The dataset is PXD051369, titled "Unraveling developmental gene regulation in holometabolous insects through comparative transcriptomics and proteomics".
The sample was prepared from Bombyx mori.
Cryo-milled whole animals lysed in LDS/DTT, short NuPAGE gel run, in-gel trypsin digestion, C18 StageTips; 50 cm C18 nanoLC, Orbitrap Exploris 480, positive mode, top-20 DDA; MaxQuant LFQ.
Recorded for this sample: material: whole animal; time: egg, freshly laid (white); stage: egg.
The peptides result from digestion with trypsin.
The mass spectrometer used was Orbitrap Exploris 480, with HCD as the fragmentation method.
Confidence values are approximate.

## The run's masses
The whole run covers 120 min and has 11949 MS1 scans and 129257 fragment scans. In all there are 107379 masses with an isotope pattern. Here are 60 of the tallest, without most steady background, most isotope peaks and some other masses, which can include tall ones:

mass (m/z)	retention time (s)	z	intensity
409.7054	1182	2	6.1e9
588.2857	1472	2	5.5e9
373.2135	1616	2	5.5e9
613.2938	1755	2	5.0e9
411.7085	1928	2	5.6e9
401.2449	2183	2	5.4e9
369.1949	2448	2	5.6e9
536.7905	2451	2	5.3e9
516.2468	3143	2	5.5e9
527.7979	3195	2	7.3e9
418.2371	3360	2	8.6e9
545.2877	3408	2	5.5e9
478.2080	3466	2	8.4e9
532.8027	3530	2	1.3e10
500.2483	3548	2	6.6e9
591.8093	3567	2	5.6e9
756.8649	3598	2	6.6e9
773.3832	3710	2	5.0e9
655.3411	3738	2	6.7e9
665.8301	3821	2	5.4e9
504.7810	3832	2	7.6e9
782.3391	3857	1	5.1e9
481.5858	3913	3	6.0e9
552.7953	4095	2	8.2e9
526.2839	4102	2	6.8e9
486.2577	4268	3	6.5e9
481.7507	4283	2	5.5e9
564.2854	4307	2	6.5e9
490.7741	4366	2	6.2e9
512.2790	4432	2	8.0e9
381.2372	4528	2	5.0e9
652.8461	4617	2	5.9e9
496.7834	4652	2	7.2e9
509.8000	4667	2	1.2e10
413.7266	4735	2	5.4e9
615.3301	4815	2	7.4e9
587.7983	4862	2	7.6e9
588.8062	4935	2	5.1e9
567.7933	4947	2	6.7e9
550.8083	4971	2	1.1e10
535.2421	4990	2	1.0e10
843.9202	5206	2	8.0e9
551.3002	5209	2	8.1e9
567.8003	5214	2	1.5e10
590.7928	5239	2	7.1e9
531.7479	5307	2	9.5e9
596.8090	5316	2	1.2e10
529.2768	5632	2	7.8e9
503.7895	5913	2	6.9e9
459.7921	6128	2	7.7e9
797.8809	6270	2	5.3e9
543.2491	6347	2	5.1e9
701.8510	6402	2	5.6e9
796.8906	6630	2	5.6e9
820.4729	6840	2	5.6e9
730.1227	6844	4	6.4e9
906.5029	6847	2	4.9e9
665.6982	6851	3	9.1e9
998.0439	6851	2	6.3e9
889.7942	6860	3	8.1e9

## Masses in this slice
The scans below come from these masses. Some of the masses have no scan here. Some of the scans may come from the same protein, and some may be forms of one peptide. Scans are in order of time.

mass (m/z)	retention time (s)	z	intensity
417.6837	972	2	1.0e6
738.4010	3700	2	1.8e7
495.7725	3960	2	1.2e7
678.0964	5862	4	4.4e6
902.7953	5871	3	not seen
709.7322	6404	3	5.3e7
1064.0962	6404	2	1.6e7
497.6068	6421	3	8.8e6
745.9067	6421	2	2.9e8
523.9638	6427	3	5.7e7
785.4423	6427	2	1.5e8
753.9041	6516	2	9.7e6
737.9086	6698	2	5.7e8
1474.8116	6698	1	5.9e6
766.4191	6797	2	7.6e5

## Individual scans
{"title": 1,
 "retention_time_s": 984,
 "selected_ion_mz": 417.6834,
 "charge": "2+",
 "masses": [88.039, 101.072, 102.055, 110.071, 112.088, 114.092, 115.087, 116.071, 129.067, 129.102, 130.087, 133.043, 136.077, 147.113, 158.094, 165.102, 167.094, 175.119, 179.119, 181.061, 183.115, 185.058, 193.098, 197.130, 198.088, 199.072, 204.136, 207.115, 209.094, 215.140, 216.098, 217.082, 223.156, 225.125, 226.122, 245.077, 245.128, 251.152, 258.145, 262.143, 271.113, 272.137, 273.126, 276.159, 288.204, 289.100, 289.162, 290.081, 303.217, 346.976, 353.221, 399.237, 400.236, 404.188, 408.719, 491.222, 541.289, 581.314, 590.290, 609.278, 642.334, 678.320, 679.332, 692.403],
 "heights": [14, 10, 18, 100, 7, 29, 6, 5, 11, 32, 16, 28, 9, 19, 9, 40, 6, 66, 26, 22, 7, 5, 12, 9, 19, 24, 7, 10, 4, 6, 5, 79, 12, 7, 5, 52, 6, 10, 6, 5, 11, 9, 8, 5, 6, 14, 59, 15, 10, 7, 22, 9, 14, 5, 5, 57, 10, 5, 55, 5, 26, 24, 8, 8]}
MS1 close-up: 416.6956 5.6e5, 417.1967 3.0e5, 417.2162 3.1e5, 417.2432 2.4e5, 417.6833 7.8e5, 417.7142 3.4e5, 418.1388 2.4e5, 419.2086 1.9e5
Interpretation: DEVSDNR
Assignment confidence: strong, 85%
Source protein: Apolipophorin protein (I, G1UIS8)
Peak assignments: 175.119 = y1 +R, 289.162 = y2 +N, 404.188 = y3 +D, 491.222 = y4 +S, 590.290 = y5 +V, 245.077 = b2 +DE, 158.094 = y1-NH3, 272.137 = y2-NH3, 88.039 = a1, 217.082 = a2, 102.055 = Imm-E, 112.088 = Imm-R-NH3

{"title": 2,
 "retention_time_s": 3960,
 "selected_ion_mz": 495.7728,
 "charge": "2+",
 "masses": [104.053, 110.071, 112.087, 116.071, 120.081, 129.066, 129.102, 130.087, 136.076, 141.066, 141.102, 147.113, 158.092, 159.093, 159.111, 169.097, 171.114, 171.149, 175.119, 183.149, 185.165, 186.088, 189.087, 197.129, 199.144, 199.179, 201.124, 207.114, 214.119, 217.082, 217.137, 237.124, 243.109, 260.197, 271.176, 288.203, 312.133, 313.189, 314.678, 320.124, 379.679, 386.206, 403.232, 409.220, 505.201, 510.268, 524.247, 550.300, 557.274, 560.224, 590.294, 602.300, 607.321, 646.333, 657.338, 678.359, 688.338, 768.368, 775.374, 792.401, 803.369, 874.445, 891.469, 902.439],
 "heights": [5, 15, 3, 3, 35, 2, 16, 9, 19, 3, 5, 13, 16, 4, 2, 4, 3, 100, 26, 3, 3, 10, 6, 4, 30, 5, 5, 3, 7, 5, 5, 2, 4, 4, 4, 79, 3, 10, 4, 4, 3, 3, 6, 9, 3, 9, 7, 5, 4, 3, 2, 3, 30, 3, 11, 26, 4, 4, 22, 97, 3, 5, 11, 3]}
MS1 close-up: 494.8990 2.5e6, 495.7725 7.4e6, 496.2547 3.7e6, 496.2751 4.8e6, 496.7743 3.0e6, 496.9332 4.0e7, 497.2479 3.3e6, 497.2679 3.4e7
Interpretation: VVNAGFDLR
Assignment confidence: very strong, 99%
Source protein: Apolipophorin protein (I, G1UIS8)
Peak assignments: 175.119 = y1 +R, 288.203 = y2 +L, 403.232 = y3 +D, 550.300 = y4 +F, 607.321 = y5 +G, 678.359 = y6 +A, 792.401 = y7 +N, 891.469 = y8 +V, 199.144 = b2 +VV, 313.189 = b3 +N, 158.092 = y1-NH3, 271.176 = y2-NH3, 386.206 = y3-NH3, 590.294 = y5-NH3, 775.374 = y7-NH3, 874.445 = y8-NH3, 171.149 = a2, 129.066 = AG internal, 186.088 = NA internal, 214.119 = VN internal, 243.109 = NAG internal, 320.124 = GFD internal, 112.087 = Imm-R-NH3, 120.081 = Imm-F

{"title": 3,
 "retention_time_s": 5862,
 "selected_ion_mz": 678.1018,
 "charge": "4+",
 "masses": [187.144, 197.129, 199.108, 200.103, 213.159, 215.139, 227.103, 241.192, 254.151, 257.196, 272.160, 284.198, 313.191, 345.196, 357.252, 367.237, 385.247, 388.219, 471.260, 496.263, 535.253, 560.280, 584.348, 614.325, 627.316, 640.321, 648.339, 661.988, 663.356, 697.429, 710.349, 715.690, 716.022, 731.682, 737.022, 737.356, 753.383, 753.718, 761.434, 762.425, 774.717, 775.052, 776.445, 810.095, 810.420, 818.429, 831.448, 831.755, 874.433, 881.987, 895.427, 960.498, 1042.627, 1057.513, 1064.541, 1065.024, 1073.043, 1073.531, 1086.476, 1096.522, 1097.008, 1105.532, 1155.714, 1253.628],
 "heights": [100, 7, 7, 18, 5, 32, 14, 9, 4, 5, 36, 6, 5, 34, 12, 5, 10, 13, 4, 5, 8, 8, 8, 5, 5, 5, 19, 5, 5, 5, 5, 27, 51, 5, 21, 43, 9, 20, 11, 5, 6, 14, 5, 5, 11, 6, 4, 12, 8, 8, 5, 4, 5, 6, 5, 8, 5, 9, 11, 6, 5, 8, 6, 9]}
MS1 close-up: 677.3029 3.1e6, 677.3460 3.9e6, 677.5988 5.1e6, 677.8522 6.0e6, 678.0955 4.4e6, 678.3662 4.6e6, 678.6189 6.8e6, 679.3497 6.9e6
Interpretation: TLGILPEIGFQM(+15.99)RDEVSDNRFPR at M+3
Assignment confidence: moderate, 80%
Source protein: Apolipophorin protein (I, G1UIS8), if the peptide is right
Peak assignments: 345.196 = y5++, 560.280 = y9++, 737.022 = y18+++, 774.717 = y19+++ +L, 215.139 = b2 +TL, 272.160 = b3 +G, 385.247 = b4 +I, 1096.522 = y18-NH3++, 197.129 = b2-H2O, 254.151 = b3-H2O, 367.237 = b4-H2O, 1057.513 = b19-H2O++, 187.144 = a2, 357.252 = a4, 284.198 = LGI internal, 737.356 = y18+++ isotope, 775.052 = y19+++ isotope

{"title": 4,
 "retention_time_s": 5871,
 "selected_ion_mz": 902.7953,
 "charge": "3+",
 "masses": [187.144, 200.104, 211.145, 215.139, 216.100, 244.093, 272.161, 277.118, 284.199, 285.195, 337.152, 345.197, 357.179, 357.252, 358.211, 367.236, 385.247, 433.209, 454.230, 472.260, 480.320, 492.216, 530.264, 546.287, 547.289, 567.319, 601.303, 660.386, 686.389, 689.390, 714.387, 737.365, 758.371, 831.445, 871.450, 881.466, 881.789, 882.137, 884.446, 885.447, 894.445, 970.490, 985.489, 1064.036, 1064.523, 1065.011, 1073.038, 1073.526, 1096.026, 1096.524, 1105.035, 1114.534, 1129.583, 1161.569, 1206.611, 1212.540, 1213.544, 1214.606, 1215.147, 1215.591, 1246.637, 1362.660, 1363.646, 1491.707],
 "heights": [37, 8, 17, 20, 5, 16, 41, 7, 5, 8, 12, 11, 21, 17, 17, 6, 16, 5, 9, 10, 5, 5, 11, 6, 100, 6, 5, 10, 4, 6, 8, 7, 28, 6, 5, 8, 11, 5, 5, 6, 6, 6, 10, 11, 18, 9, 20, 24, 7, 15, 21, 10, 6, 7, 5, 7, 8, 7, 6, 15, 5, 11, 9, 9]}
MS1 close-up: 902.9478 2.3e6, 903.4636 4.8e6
Interpretation: TLGILPEIGFQM(+15.99)RDEVSDNRFPR
Assignment confidence: weak, 60%
Source protein: Apolipophorin protein (I, G1UIS8), if the peptide is right
Peak assignments: 689.390 = y5, 345.197 = y5++, 1105.035 = y18++, 1161.569 = y19++ +L, 1246.637 = y21++ +GI, 215.139 = b2 +TL, 272.161 = b3 +G, 385.247 = b4 +I, 1073.038 = y18-CH4SO++, 1096.026 = y18-H2O++, 1096.524 = y18-NH3++, 367.236 = b4-H2O, 480.320 = b5-H2O, 187.144 = a2, 357.252 = a4, 881.466 = prec-CH4SO+++, 284.199 = LGI internal
Likely co-fragmented peptide: AAGLEFTENLPDIEER [z=2] - 200.104 = b3, 433.209 = y3, 546.287 = y4, 758.371 = y6, 871.450 = y7, 1215.591 = y10, 1362.660 = y11, 1491.707 = y12

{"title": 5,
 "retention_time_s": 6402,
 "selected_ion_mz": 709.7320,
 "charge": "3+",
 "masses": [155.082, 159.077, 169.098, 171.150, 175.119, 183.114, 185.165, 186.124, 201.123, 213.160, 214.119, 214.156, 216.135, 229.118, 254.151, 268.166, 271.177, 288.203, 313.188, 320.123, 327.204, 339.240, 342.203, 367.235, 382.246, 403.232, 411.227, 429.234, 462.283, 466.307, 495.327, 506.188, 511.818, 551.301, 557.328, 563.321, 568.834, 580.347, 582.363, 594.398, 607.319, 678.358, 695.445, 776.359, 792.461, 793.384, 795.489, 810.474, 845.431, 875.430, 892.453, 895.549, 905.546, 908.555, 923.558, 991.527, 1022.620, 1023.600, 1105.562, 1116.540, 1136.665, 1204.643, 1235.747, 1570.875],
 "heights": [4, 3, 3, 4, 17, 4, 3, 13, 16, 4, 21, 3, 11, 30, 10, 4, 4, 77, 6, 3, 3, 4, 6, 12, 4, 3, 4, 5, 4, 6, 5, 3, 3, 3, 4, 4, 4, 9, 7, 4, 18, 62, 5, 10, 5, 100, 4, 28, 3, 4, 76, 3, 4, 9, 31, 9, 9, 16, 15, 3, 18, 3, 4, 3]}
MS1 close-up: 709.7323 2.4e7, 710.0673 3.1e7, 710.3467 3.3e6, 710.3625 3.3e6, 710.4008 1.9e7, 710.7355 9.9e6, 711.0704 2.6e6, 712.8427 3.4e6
Compared with scan 2, this peptide measures about 1136.64 Da heavier. The peaks in common include scan 2's y1, y2, y3, y5 and y6.
Interpretation: IDLSKPGVIVNVVN(+0.98)AGFDLR
Assignment confidence: very strong, 99%
Source protein: Apolipophorin protein (I, G1UIS8)
Peak assignments: 175.119 = y1 +R, 288.203 = y2 +L, 403.232 = y3 +D, 607.319 = y5 +GF, 678.358 = y6 +A, 793.384 = y7 +N(+0.98), 892.453 = y8 +V, 991.527 = y9 +V, 1105.562 = y10 +N, 1204.643 = y11 +V, 1570.875 = y15, 229.118 = b2 +ID, 342.203 = b3 +L, 429.234 = b4 +S, 557.328 = b5 +K, 810.474 = b8 +PGV, 923.558 = b9 +I, 462.283 = b9++, 1022.620 = b10 +V, 511.818 = b10++, 1136.665 = b11 +N, 568.834 = b11++, 1235.747 = b12 +V, 271.177 = y2-NH3, 776.359 = y7-NH3, 875.430 = y8-NH3, 411.227 = b4-H2O, 792.461 = b8-H2O, 905.546 = b9-H2O, 201.123 = a2, 155.082 = PG internal, 185.165 = VI-CO internal, 186.124 = VN-CO internal, 213.160 = VI internal, 214.119 = VN internal, 216.135 = SK internal, 254.151 = PGV internal, 313.188 = SKP internal, 320.123 = GFD internal, 327.204 = IVN internal, 367.235 = PGVI internal, 382.246 = KPGV internal, 466.307 = PGVIV internal, 580.347 = PGVIVN internal

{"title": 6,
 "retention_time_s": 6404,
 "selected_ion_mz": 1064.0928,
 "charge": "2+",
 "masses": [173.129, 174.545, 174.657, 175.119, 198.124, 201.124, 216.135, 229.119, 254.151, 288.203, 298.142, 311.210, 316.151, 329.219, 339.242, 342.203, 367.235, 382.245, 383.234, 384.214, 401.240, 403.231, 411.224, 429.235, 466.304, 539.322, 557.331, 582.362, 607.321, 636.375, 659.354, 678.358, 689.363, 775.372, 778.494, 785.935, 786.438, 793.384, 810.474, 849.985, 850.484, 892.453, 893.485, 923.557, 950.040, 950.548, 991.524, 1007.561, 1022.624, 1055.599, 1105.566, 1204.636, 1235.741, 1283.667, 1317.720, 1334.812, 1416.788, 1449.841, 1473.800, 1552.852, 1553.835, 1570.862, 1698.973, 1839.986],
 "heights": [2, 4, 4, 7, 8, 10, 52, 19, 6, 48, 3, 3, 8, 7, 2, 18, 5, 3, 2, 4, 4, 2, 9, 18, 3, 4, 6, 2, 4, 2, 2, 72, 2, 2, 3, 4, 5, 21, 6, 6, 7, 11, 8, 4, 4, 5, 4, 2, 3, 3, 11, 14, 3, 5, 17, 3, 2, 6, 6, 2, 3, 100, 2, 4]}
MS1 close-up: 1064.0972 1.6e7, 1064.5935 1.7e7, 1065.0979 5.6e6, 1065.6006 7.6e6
Same neutral mass as scan 5, in a different charge state and at about the same time. Recurring here: that scan's y5, y6, y7, y8, y9, y10, y11 and y15.
Interpretation: IDLSKPGVIVNVVN(+0.98)AGFDLR
Assignment confidence: very strong, 99%
Source protein: Apolipophorin protein (I, G1UIS8)
Peak assignments: 175.119 = y1 +R, 288.203 = y2 +L, 403.231 = y3 +D, 607.321 = y5 +GF, 678.358 = y6 +A, 793.384 = y7 +N(+0.98), 892.453 = y8 +V, 991.524 = y9 +V, 1105.566 = y10 +N, 1204.636 = y11 +V, 1317.720 = y12 +I, 1416.788 = y13 +V, 1473.800 = y14 +G, 1570.862 = y15 +P, 785.935 = y15++, 849.985 = y16++ +K, 950.040 = y18++ +LS, 1007.561 = y19++ +D, 229.119 = b2 +ID, 342.203 = b3 +L, 429.235 = b4 +S, 557.331 = b5 +K, 810.474 = b8 +PGV, 923.557 = b9 +I, 1022.624 = b10 +V, 1235.741 = b12 +NV, 1334.812 = b13 +V, 1449.841 = b14 +N(+0.98), 1839.986 = b18, 775.372 = y7-H2O, 1552.852 = y15-H2O, 1553.835 = y15-NH3, 411.224 = b4-H2O, 539.322 = b5-H2O, 636.375 = b6-H2O, 201.124 = a2, 401.240 = a4, 198.124 = SK-H2O internal, 216.135 = SK internal, 254.151 = PGV internal, 298.142 = DLS-H2O internal, 311.210 = LSK-H2O internal, 316.151 = DLS internal, 329.219 = LSK internal, 367.235 = PGVI internal, 382.245 = KPGV internal, 466.304 = PGVIV internal, 786.438 = y15++ isotope, 850.484 = y16++ isotope, 950.548 = y18++ isotope

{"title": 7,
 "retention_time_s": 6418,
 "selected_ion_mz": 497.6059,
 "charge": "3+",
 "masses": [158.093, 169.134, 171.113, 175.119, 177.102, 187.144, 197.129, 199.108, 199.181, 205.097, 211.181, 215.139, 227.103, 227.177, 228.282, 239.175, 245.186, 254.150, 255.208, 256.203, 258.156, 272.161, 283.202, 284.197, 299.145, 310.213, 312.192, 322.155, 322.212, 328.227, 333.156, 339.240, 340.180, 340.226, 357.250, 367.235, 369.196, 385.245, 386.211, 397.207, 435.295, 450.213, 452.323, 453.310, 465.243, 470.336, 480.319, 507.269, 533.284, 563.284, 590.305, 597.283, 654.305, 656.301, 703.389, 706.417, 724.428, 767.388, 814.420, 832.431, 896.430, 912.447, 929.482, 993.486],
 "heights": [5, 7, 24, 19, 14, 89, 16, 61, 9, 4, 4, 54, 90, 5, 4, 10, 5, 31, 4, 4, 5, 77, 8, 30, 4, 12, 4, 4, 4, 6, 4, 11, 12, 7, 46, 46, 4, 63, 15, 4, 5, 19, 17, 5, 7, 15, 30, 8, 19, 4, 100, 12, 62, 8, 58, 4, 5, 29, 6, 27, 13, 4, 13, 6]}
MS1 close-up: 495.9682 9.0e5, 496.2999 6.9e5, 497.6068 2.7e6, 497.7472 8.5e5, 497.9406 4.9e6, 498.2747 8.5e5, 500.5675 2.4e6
Interpretation: TLGILPEIGFQM(+15.99)R
Assignment confidence: very strong, 99%
Source protein: Apolipophorin protein (I, G1UIS8)
Peak assignments: 175.119 = y1 +R, 322.155 = y2 +M(+15.99), 450.213 = y3 +Q, 597.283 = y4 +F, 299.145 = y4++, 654.305 = y5 +G, 767.388 = y6 +I, 896.430 = y7 +E, 993.486 = y8 +P, 215.139 = b2 +TL, 272.161 = b3 +G, 385.245 = b4 +I, 724.428 = b7 +LPE, 158.093 = y1-NH3, 258.156 = y2-CH4SO, 533.284 = y4-CH4SO, 590.305 = y5-CH4SO, 703.389 = y6-CH4SO, 832.431 = y7-CH4SO, 929.482 = y8-CH4SO, 197.129 = b2-H2O, 254.150 = b3-H2O, 367.235 = b4-H2O, 480.319 = b5-H2O, 706.417 = b7-H2O, 187.144 = a2, 357.250 = a4, 171.113 = LG internal, 177.102 = GF-CO internal, 199.108 = PE-CO internal, 199.181 = IL-CO internal, 205.097 = GF internal, 227.103 = PE internal, 227.177 = IL internal, 284.197 = LGI internal, 333.156 = GFQ internal, 397.207 = PEIG internal

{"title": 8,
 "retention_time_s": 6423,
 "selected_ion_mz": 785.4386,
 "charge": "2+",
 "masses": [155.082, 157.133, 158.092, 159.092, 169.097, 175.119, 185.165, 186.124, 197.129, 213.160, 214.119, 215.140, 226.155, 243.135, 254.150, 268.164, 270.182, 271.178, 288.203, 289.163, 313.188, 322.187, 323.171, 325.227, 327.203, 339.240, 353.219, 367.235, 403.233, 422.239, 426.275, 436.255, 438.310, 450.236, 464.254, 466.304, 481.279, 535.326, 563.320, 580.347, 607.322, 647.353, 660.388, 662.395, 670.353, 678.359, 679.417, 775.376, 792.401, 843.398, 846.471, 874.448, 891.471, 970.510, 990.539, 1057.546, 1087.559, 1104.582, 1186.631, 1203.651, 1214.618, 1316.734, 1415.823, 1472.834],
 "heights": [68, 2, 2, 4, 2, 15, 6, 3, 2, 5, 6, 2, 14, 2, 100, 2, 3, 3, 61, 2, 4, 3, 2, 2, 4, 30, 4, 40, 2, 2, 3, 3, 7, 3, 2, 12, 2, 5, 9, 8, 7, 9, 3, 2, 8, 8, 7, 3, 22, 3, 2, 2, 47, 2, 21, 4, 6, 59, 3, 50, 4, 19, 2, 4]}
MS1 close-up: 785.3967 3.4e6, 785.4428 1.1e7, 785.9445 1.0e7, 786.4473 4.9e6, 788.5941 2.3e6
Compared with scan 2, this peptide measures about 579.33 Da heavier. Shared peaks include scan 2's y1, y2, y3, y5, y6, y7 and y8.
Interpretation: PGVIVNVVNAGFDLR
Assignment confidence: very strong, 99%
Source protein: Apolipophorin protein (I, G1UIS8)
Peak assignments: 175.119 = y1 +R, 288.203 = y2 +L, 403.233 = y3 +D, 607.322 = y5 +GF, 678.359 = y6 +A, 792.401 = y7 +N, 891.471 = y8 +V, 990.539 = y9 +V, 1104.582 = y10 +N, 1203.651 = y11 +V, 1316.734 = y12 +I, 1472.834 = y14 +GV, 155.082 = b2 +PG, 254.150 = b3 +V, 367.235 = b4 +I, 466.304 = b5 +V, 580.347 = b6 +N, 679.417 = b7 +V, 158.092 = y1-NH3, 271.178 = y2-NH3, 775.376 = y7-NH3, 874.448 = y8-NH3, 1087.559 = y10-NH3, 1186.631 = y11-NH3, 563.320 = b6-NH3, 662.395 = b7-NH3, 226.155 = a3, 339.240 = a4, 438.310 = a5, 185.165 = VI-CO internal, 186.124 = VN-CO internal, 213.160 = VI internal, 214.119 = VN internal, 270.182 = GVI internal, 313.188 = VNV internal, 327.203 = IVN internal, 426.275 = VIVN internal

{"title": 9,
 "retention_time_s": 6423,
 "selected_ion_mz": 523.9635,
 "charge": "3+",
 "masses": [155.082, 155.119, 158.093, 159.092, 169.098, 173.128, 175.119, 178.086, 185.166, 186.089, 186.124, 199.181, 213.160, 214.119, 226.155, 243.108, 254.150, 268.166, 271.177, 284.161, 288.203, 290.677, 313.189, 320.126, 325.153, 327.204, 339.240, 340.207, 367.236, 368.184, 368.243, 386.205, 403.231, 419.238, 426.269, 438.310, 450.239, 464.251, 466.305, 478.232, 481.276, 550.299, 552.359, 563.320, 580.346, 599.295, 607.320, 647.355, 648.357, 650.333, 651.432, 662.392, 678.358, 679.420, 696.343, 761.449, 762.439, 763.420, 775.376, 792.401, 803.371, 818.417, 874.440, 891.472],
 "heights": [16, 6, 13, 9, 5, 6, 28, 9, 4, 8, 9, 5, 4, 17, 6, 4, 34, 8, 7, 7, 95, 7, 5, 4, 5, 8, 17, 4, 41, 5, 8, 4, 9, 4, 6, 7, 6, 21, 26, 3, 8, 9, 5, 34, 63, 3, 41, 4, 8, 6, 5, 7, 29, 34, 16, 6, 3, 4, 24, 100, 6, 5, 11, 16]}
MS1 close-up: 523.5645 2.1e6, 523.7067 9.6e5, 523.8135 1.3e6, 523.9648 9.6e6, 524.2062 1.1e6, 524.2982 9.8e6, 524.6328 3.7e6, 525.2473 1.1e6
The same neutral mass as scan 8, at another charge and at about the same time. Shared peaks include that scan's b7, y1, y2, y3, y5, y6, y7 and y8.
Interpretation: PGVIVNVVNAGFDLR
Assignment confidence: very strong, 99%
Source protein: Apolipophorin protein (I, G1UIS8)
Peak assignments: 175.119 = y1 +R, 288.203 = y2 +L, 403.231 = y3 +D, 550.299 = y4 +F, 607.320 = y5 +G, 678.358 = y6 +A, 792.401 = y7 +N, 891.472 = y8 +V, 155.082 = b2 +PG, 254.150 = b3 +V, 367.236 = b4 +I, 466.305 = b5 +V, 580.346 = b6 +N, 679.420 = b7 +V, 158.093 = y1-NH3, 271.177 = y2-NH3, 386.205 = y3-NH3, 775.376 = y7-NH3, 874.440 = y8-NH3, 563.320 = b6-NH3, 662.392 = b7-NH3, 761.449 = b8-NH3, 226.155 = a3, 339.240 = a4, 438.310 = a5, 185.166 = VI-CO internal, 186.089 = NA internal, 186.124 = VN-CO internal, 213.160 = VI internal, 214.119 = VN internal, 243.108 = NAG internal, 313.189 = VNV internal, 320.126 = GFD internal, 327.204 = IVN internal, 426.269 = VIVN internal

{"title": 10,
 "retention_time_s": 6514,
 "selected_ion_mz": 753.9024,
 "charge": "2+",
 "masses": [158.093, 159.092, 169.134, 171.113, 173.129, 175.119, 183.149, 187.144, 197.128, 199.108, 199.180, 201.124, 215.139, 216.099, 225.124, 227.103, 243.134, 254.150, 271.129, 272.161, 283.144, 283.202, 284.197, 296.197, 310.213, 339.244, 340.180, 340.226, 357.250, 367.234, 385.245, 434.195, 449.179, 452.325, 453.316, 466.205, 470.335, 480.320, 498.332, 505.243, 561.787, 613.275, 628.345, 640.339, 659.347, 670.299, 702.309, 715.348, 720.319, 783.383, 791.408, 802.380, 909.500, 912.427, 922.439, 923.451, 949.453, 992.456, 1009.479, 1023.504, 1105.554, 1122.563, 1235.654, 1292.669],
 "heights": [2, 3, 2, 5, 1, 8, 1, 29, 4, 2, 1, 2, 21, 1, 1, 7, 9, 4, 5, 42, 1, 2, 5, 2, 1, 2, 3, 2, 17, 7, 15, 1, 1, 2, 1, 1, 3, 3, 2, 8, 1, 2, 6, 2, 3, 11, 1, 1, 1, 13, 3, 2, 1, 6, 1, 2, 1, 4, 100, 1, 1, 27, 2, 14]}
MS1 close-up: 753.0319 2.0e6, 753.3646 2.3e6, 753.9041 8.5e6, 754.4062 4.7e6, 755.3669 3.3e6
Against scan 7, this peptide measures about 15.99 Da heavier. Shared peaks include scan 7's b2, b3, b4 and y1. Shifted by that mass: that scan's y3 to 466.205, y4 to 613.275, y5 to 670.299, y6 to 783.383, y7 to 912.427.
Interpretation: TLGILPEIGFQM(+31.99)R
Assignment confidence: strong, 85%
Source protein: Apolipophorin protein (I, G1UIS8)
Peak assignments: 175.119 = y1 +R, 466.205 = y3 +QM(+31.99), 613.275 = y4 +F, 670.299 = y5 +G, 783.383 = y6 +I, 912.427 = y7 +E, 1009.479 = y8 +P, 505.243 = y8++, 1122.563 = y9 +L, 561.787 = y9++, 1235.654 = y10 +I, 1292.669 = y11 +G, 215.139 = b2 +TL, 272.161 = b3 +G, 385.245 = b4 +I, 498.332 = b5 +L, 158.093 = y1-NH3, 449.179 = y3-NH3, 992.456 = y8-NH3, 197.128 = b2-H2O, 254.150 = b3-H2O, 367.234 = b4-H2O, 480.320 = b5-H2O, 187.144 = a2, 357.250 = a4, 470.335 = a5, 171.113 = LG internal, 199.108 = PE-CO internal, 225.124 = EI-H2O internal, 227.103 = PE internal, 243.134 = EI internal, 284.197 = LGI internal

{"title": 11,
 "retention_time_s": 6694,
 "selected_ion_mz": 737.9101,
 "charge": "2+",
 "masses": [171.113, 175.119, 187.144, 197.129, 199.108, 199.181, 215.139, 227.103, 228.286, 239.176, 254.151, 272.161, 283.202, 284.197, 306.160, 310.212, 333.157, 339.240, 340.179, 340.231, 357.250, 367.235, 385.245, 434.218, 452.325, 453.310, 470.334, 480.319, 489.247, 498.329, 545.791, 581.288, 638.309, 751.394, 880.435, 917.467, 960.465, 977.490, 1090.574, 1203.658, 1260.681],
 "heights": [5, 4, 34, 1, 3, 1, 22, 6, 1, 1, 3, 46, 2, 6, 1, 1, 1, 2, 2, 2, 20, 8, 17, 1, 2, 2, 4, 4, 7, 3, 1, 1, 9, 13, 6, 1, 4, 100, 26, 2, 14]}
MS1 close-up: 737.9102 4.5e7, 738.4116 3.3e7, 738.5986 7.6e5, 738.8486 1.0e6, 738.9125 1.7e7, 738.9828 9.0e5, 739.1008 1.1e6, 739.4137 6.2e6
Compared with scan 7, this peptide measures about 15.99 Da lighter. The peaks in common include scan 7's b2, b3, b4 and y1. Shifted by that mass: that scan's y2 to 306.160, y3 to 434.218, y4 to 581.288, y5 to 638.309, y6 to 751.394.
Interpretation: TLGILPEIGFQMR
Assignment confidence: very strong, 99%
Source protein: Apolipophorin protein (I, G1UIS8)
Peak assignments: 175.119 = y1 +R, 306.160 = y2 +M, 434.218 = y3 +Q, 581.288 = y4 +F, 638.309 = y5 +G, 751.394 = y6 +I, 880.435 = y7 +E, 977.490 = y8 +P, 489.247 = y8++, 1090.574 = y9 +L, 545.791 = y9++, 1203.658 = y10 +I, 1260.681 = y11 +G, 215.139 = b2 +TL, 272.161 = b3 +G, 385.245 = b4 +I, 498.329 = b5 +L, 960.465 = y8-NH3, 197.129 = b2-H2O, 254.151 = b3-H2O, 367.235 = b4-H2O, 480.319 = b5-H2O, 187.144 = a2, 357.250 = a4, 470.334 = a5, 171.113 = LG internal, 199.108 = PE-CO internal, 227.103 = PE internal, 284.197 = LGI internal, 333.157 = GFQ internal

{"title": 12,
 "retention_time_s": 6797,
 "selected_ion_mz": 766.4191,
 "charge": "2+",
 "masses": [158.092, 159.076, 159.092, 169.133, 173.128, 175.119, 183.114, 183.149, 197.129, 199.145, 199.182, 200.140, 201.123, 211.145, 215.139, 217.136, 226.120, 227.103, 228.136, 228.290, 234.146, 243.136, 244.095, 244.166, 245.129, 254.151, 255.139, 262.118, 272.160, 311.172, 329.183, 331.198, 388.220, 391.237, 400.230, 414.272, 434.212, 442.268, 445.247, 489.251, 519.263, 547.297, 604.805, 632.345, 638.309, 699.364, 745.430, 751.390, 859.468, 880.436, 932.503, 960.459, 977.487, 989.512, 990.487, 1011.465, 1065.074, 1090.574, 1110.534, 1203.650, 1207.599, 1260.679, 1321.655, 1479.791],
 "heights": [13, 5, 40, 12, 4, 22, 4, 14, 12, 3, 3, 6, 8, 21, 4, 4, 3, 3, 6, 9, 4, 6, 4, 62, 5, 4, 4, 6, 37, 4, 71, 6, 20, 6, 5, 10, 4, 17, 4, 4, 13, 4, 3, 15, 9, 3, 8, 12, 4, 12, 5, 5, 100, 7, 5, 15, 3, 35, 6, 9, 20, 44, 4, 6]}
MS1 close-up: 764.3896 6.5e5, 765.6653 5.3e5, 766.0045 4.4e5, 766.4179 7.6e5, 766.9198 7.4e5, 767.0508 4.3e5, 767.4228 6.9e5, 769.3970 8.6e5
Against scan 11, this peptide measures about 57.02 Da heavier. Shared peaks include that scan's y5, y6, y7, y8, y8++, y9, y10 and y11. Moved by the same mass: scan 11's b2 to 272.160, b3 to 329.183, b4 to 442.268.
Interpretation: (+57.02)-TLGILPEIGFQMR
Assignment confidence: moderate, 80%
Source protein: Apolipophorin protein (I, G1UIS8), if the peptide is right
Peak assignments: 175.119 = y1 +R, 434.212 = y3 +QM, 638.309 = y5 +GF, 751.390 = y6 +I, 880.436 = y7 +E, 977.487 = y8 +P, 489.251 = y8++, 1090.574 = y9 +L, 1203.650 = y10 +I, 1260.679 = y11 +G, 159.076 = b1 +(+57.02)-T, 272.160 = b2 +L, 329.183 = b3 +G, 442.268 = b4 +I, 158.092 = y1-NH3, 960.459 = y8-NH3, 254.151 = b2-H2O, 311.172 = b3-H2O, 244.166 = a2, 414.272 = a4, 183.149 = LP-CO internal, 211.145 = LP internal, 215.139 = EI-CO internal, 227.103 = PE internal, 243.136 = EI internal

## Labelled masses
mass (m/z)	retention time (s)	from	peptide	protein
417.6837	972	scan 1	DEVSDNR	I
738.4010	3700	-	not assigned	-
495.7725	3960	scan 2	VVNAGFDLR	I
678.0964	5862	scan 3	TLGILPEIGFQM(+15.99)RDEVSDNRFPR at M+3 (uncertain)	I, if the peptide is right
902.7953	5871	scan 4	TLGILPEIGFQM(+15.99)RDEVSDNRFPR (uncertain)	I, if the peptide is right
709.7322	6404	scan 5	IDLSKPGVIVNVVN(+0.98)AGFDLR	I
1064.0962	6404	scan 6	IDLSKPGVIVNVVN(+0.98)AGFDLR	I
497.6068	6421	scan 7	TLGILPEIGFQM(+15.99)R	I
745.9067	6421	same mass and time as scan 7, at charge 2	TLGILPEIGFQM(+15.99)R	I
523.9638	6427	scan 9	PGVIVNVVNAGFDLR	I
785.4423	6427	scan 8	PGVIVNVVNAGFDLR	I
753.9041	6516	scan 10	TLGILPEIGFQM(+31.99)R	I
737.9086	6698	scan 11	TLGILPEIGFQMR	I
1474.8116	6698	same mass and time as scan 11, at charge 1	TLGILPEIGFQMR	I
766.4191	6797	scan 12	(+57.02)-TLGILPEIGFQMR (uncertain)	I, if the peptide is right

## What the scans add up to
- Scans 1, 2, 5, 6, 7, 8, 9, 10 and 11: 5 peptides of Apolipophorin protein (I, G1UIS8). These scans cover residues 2073-2112 of its 3317 residues. Scans 3, 4 and 12 may belong here too.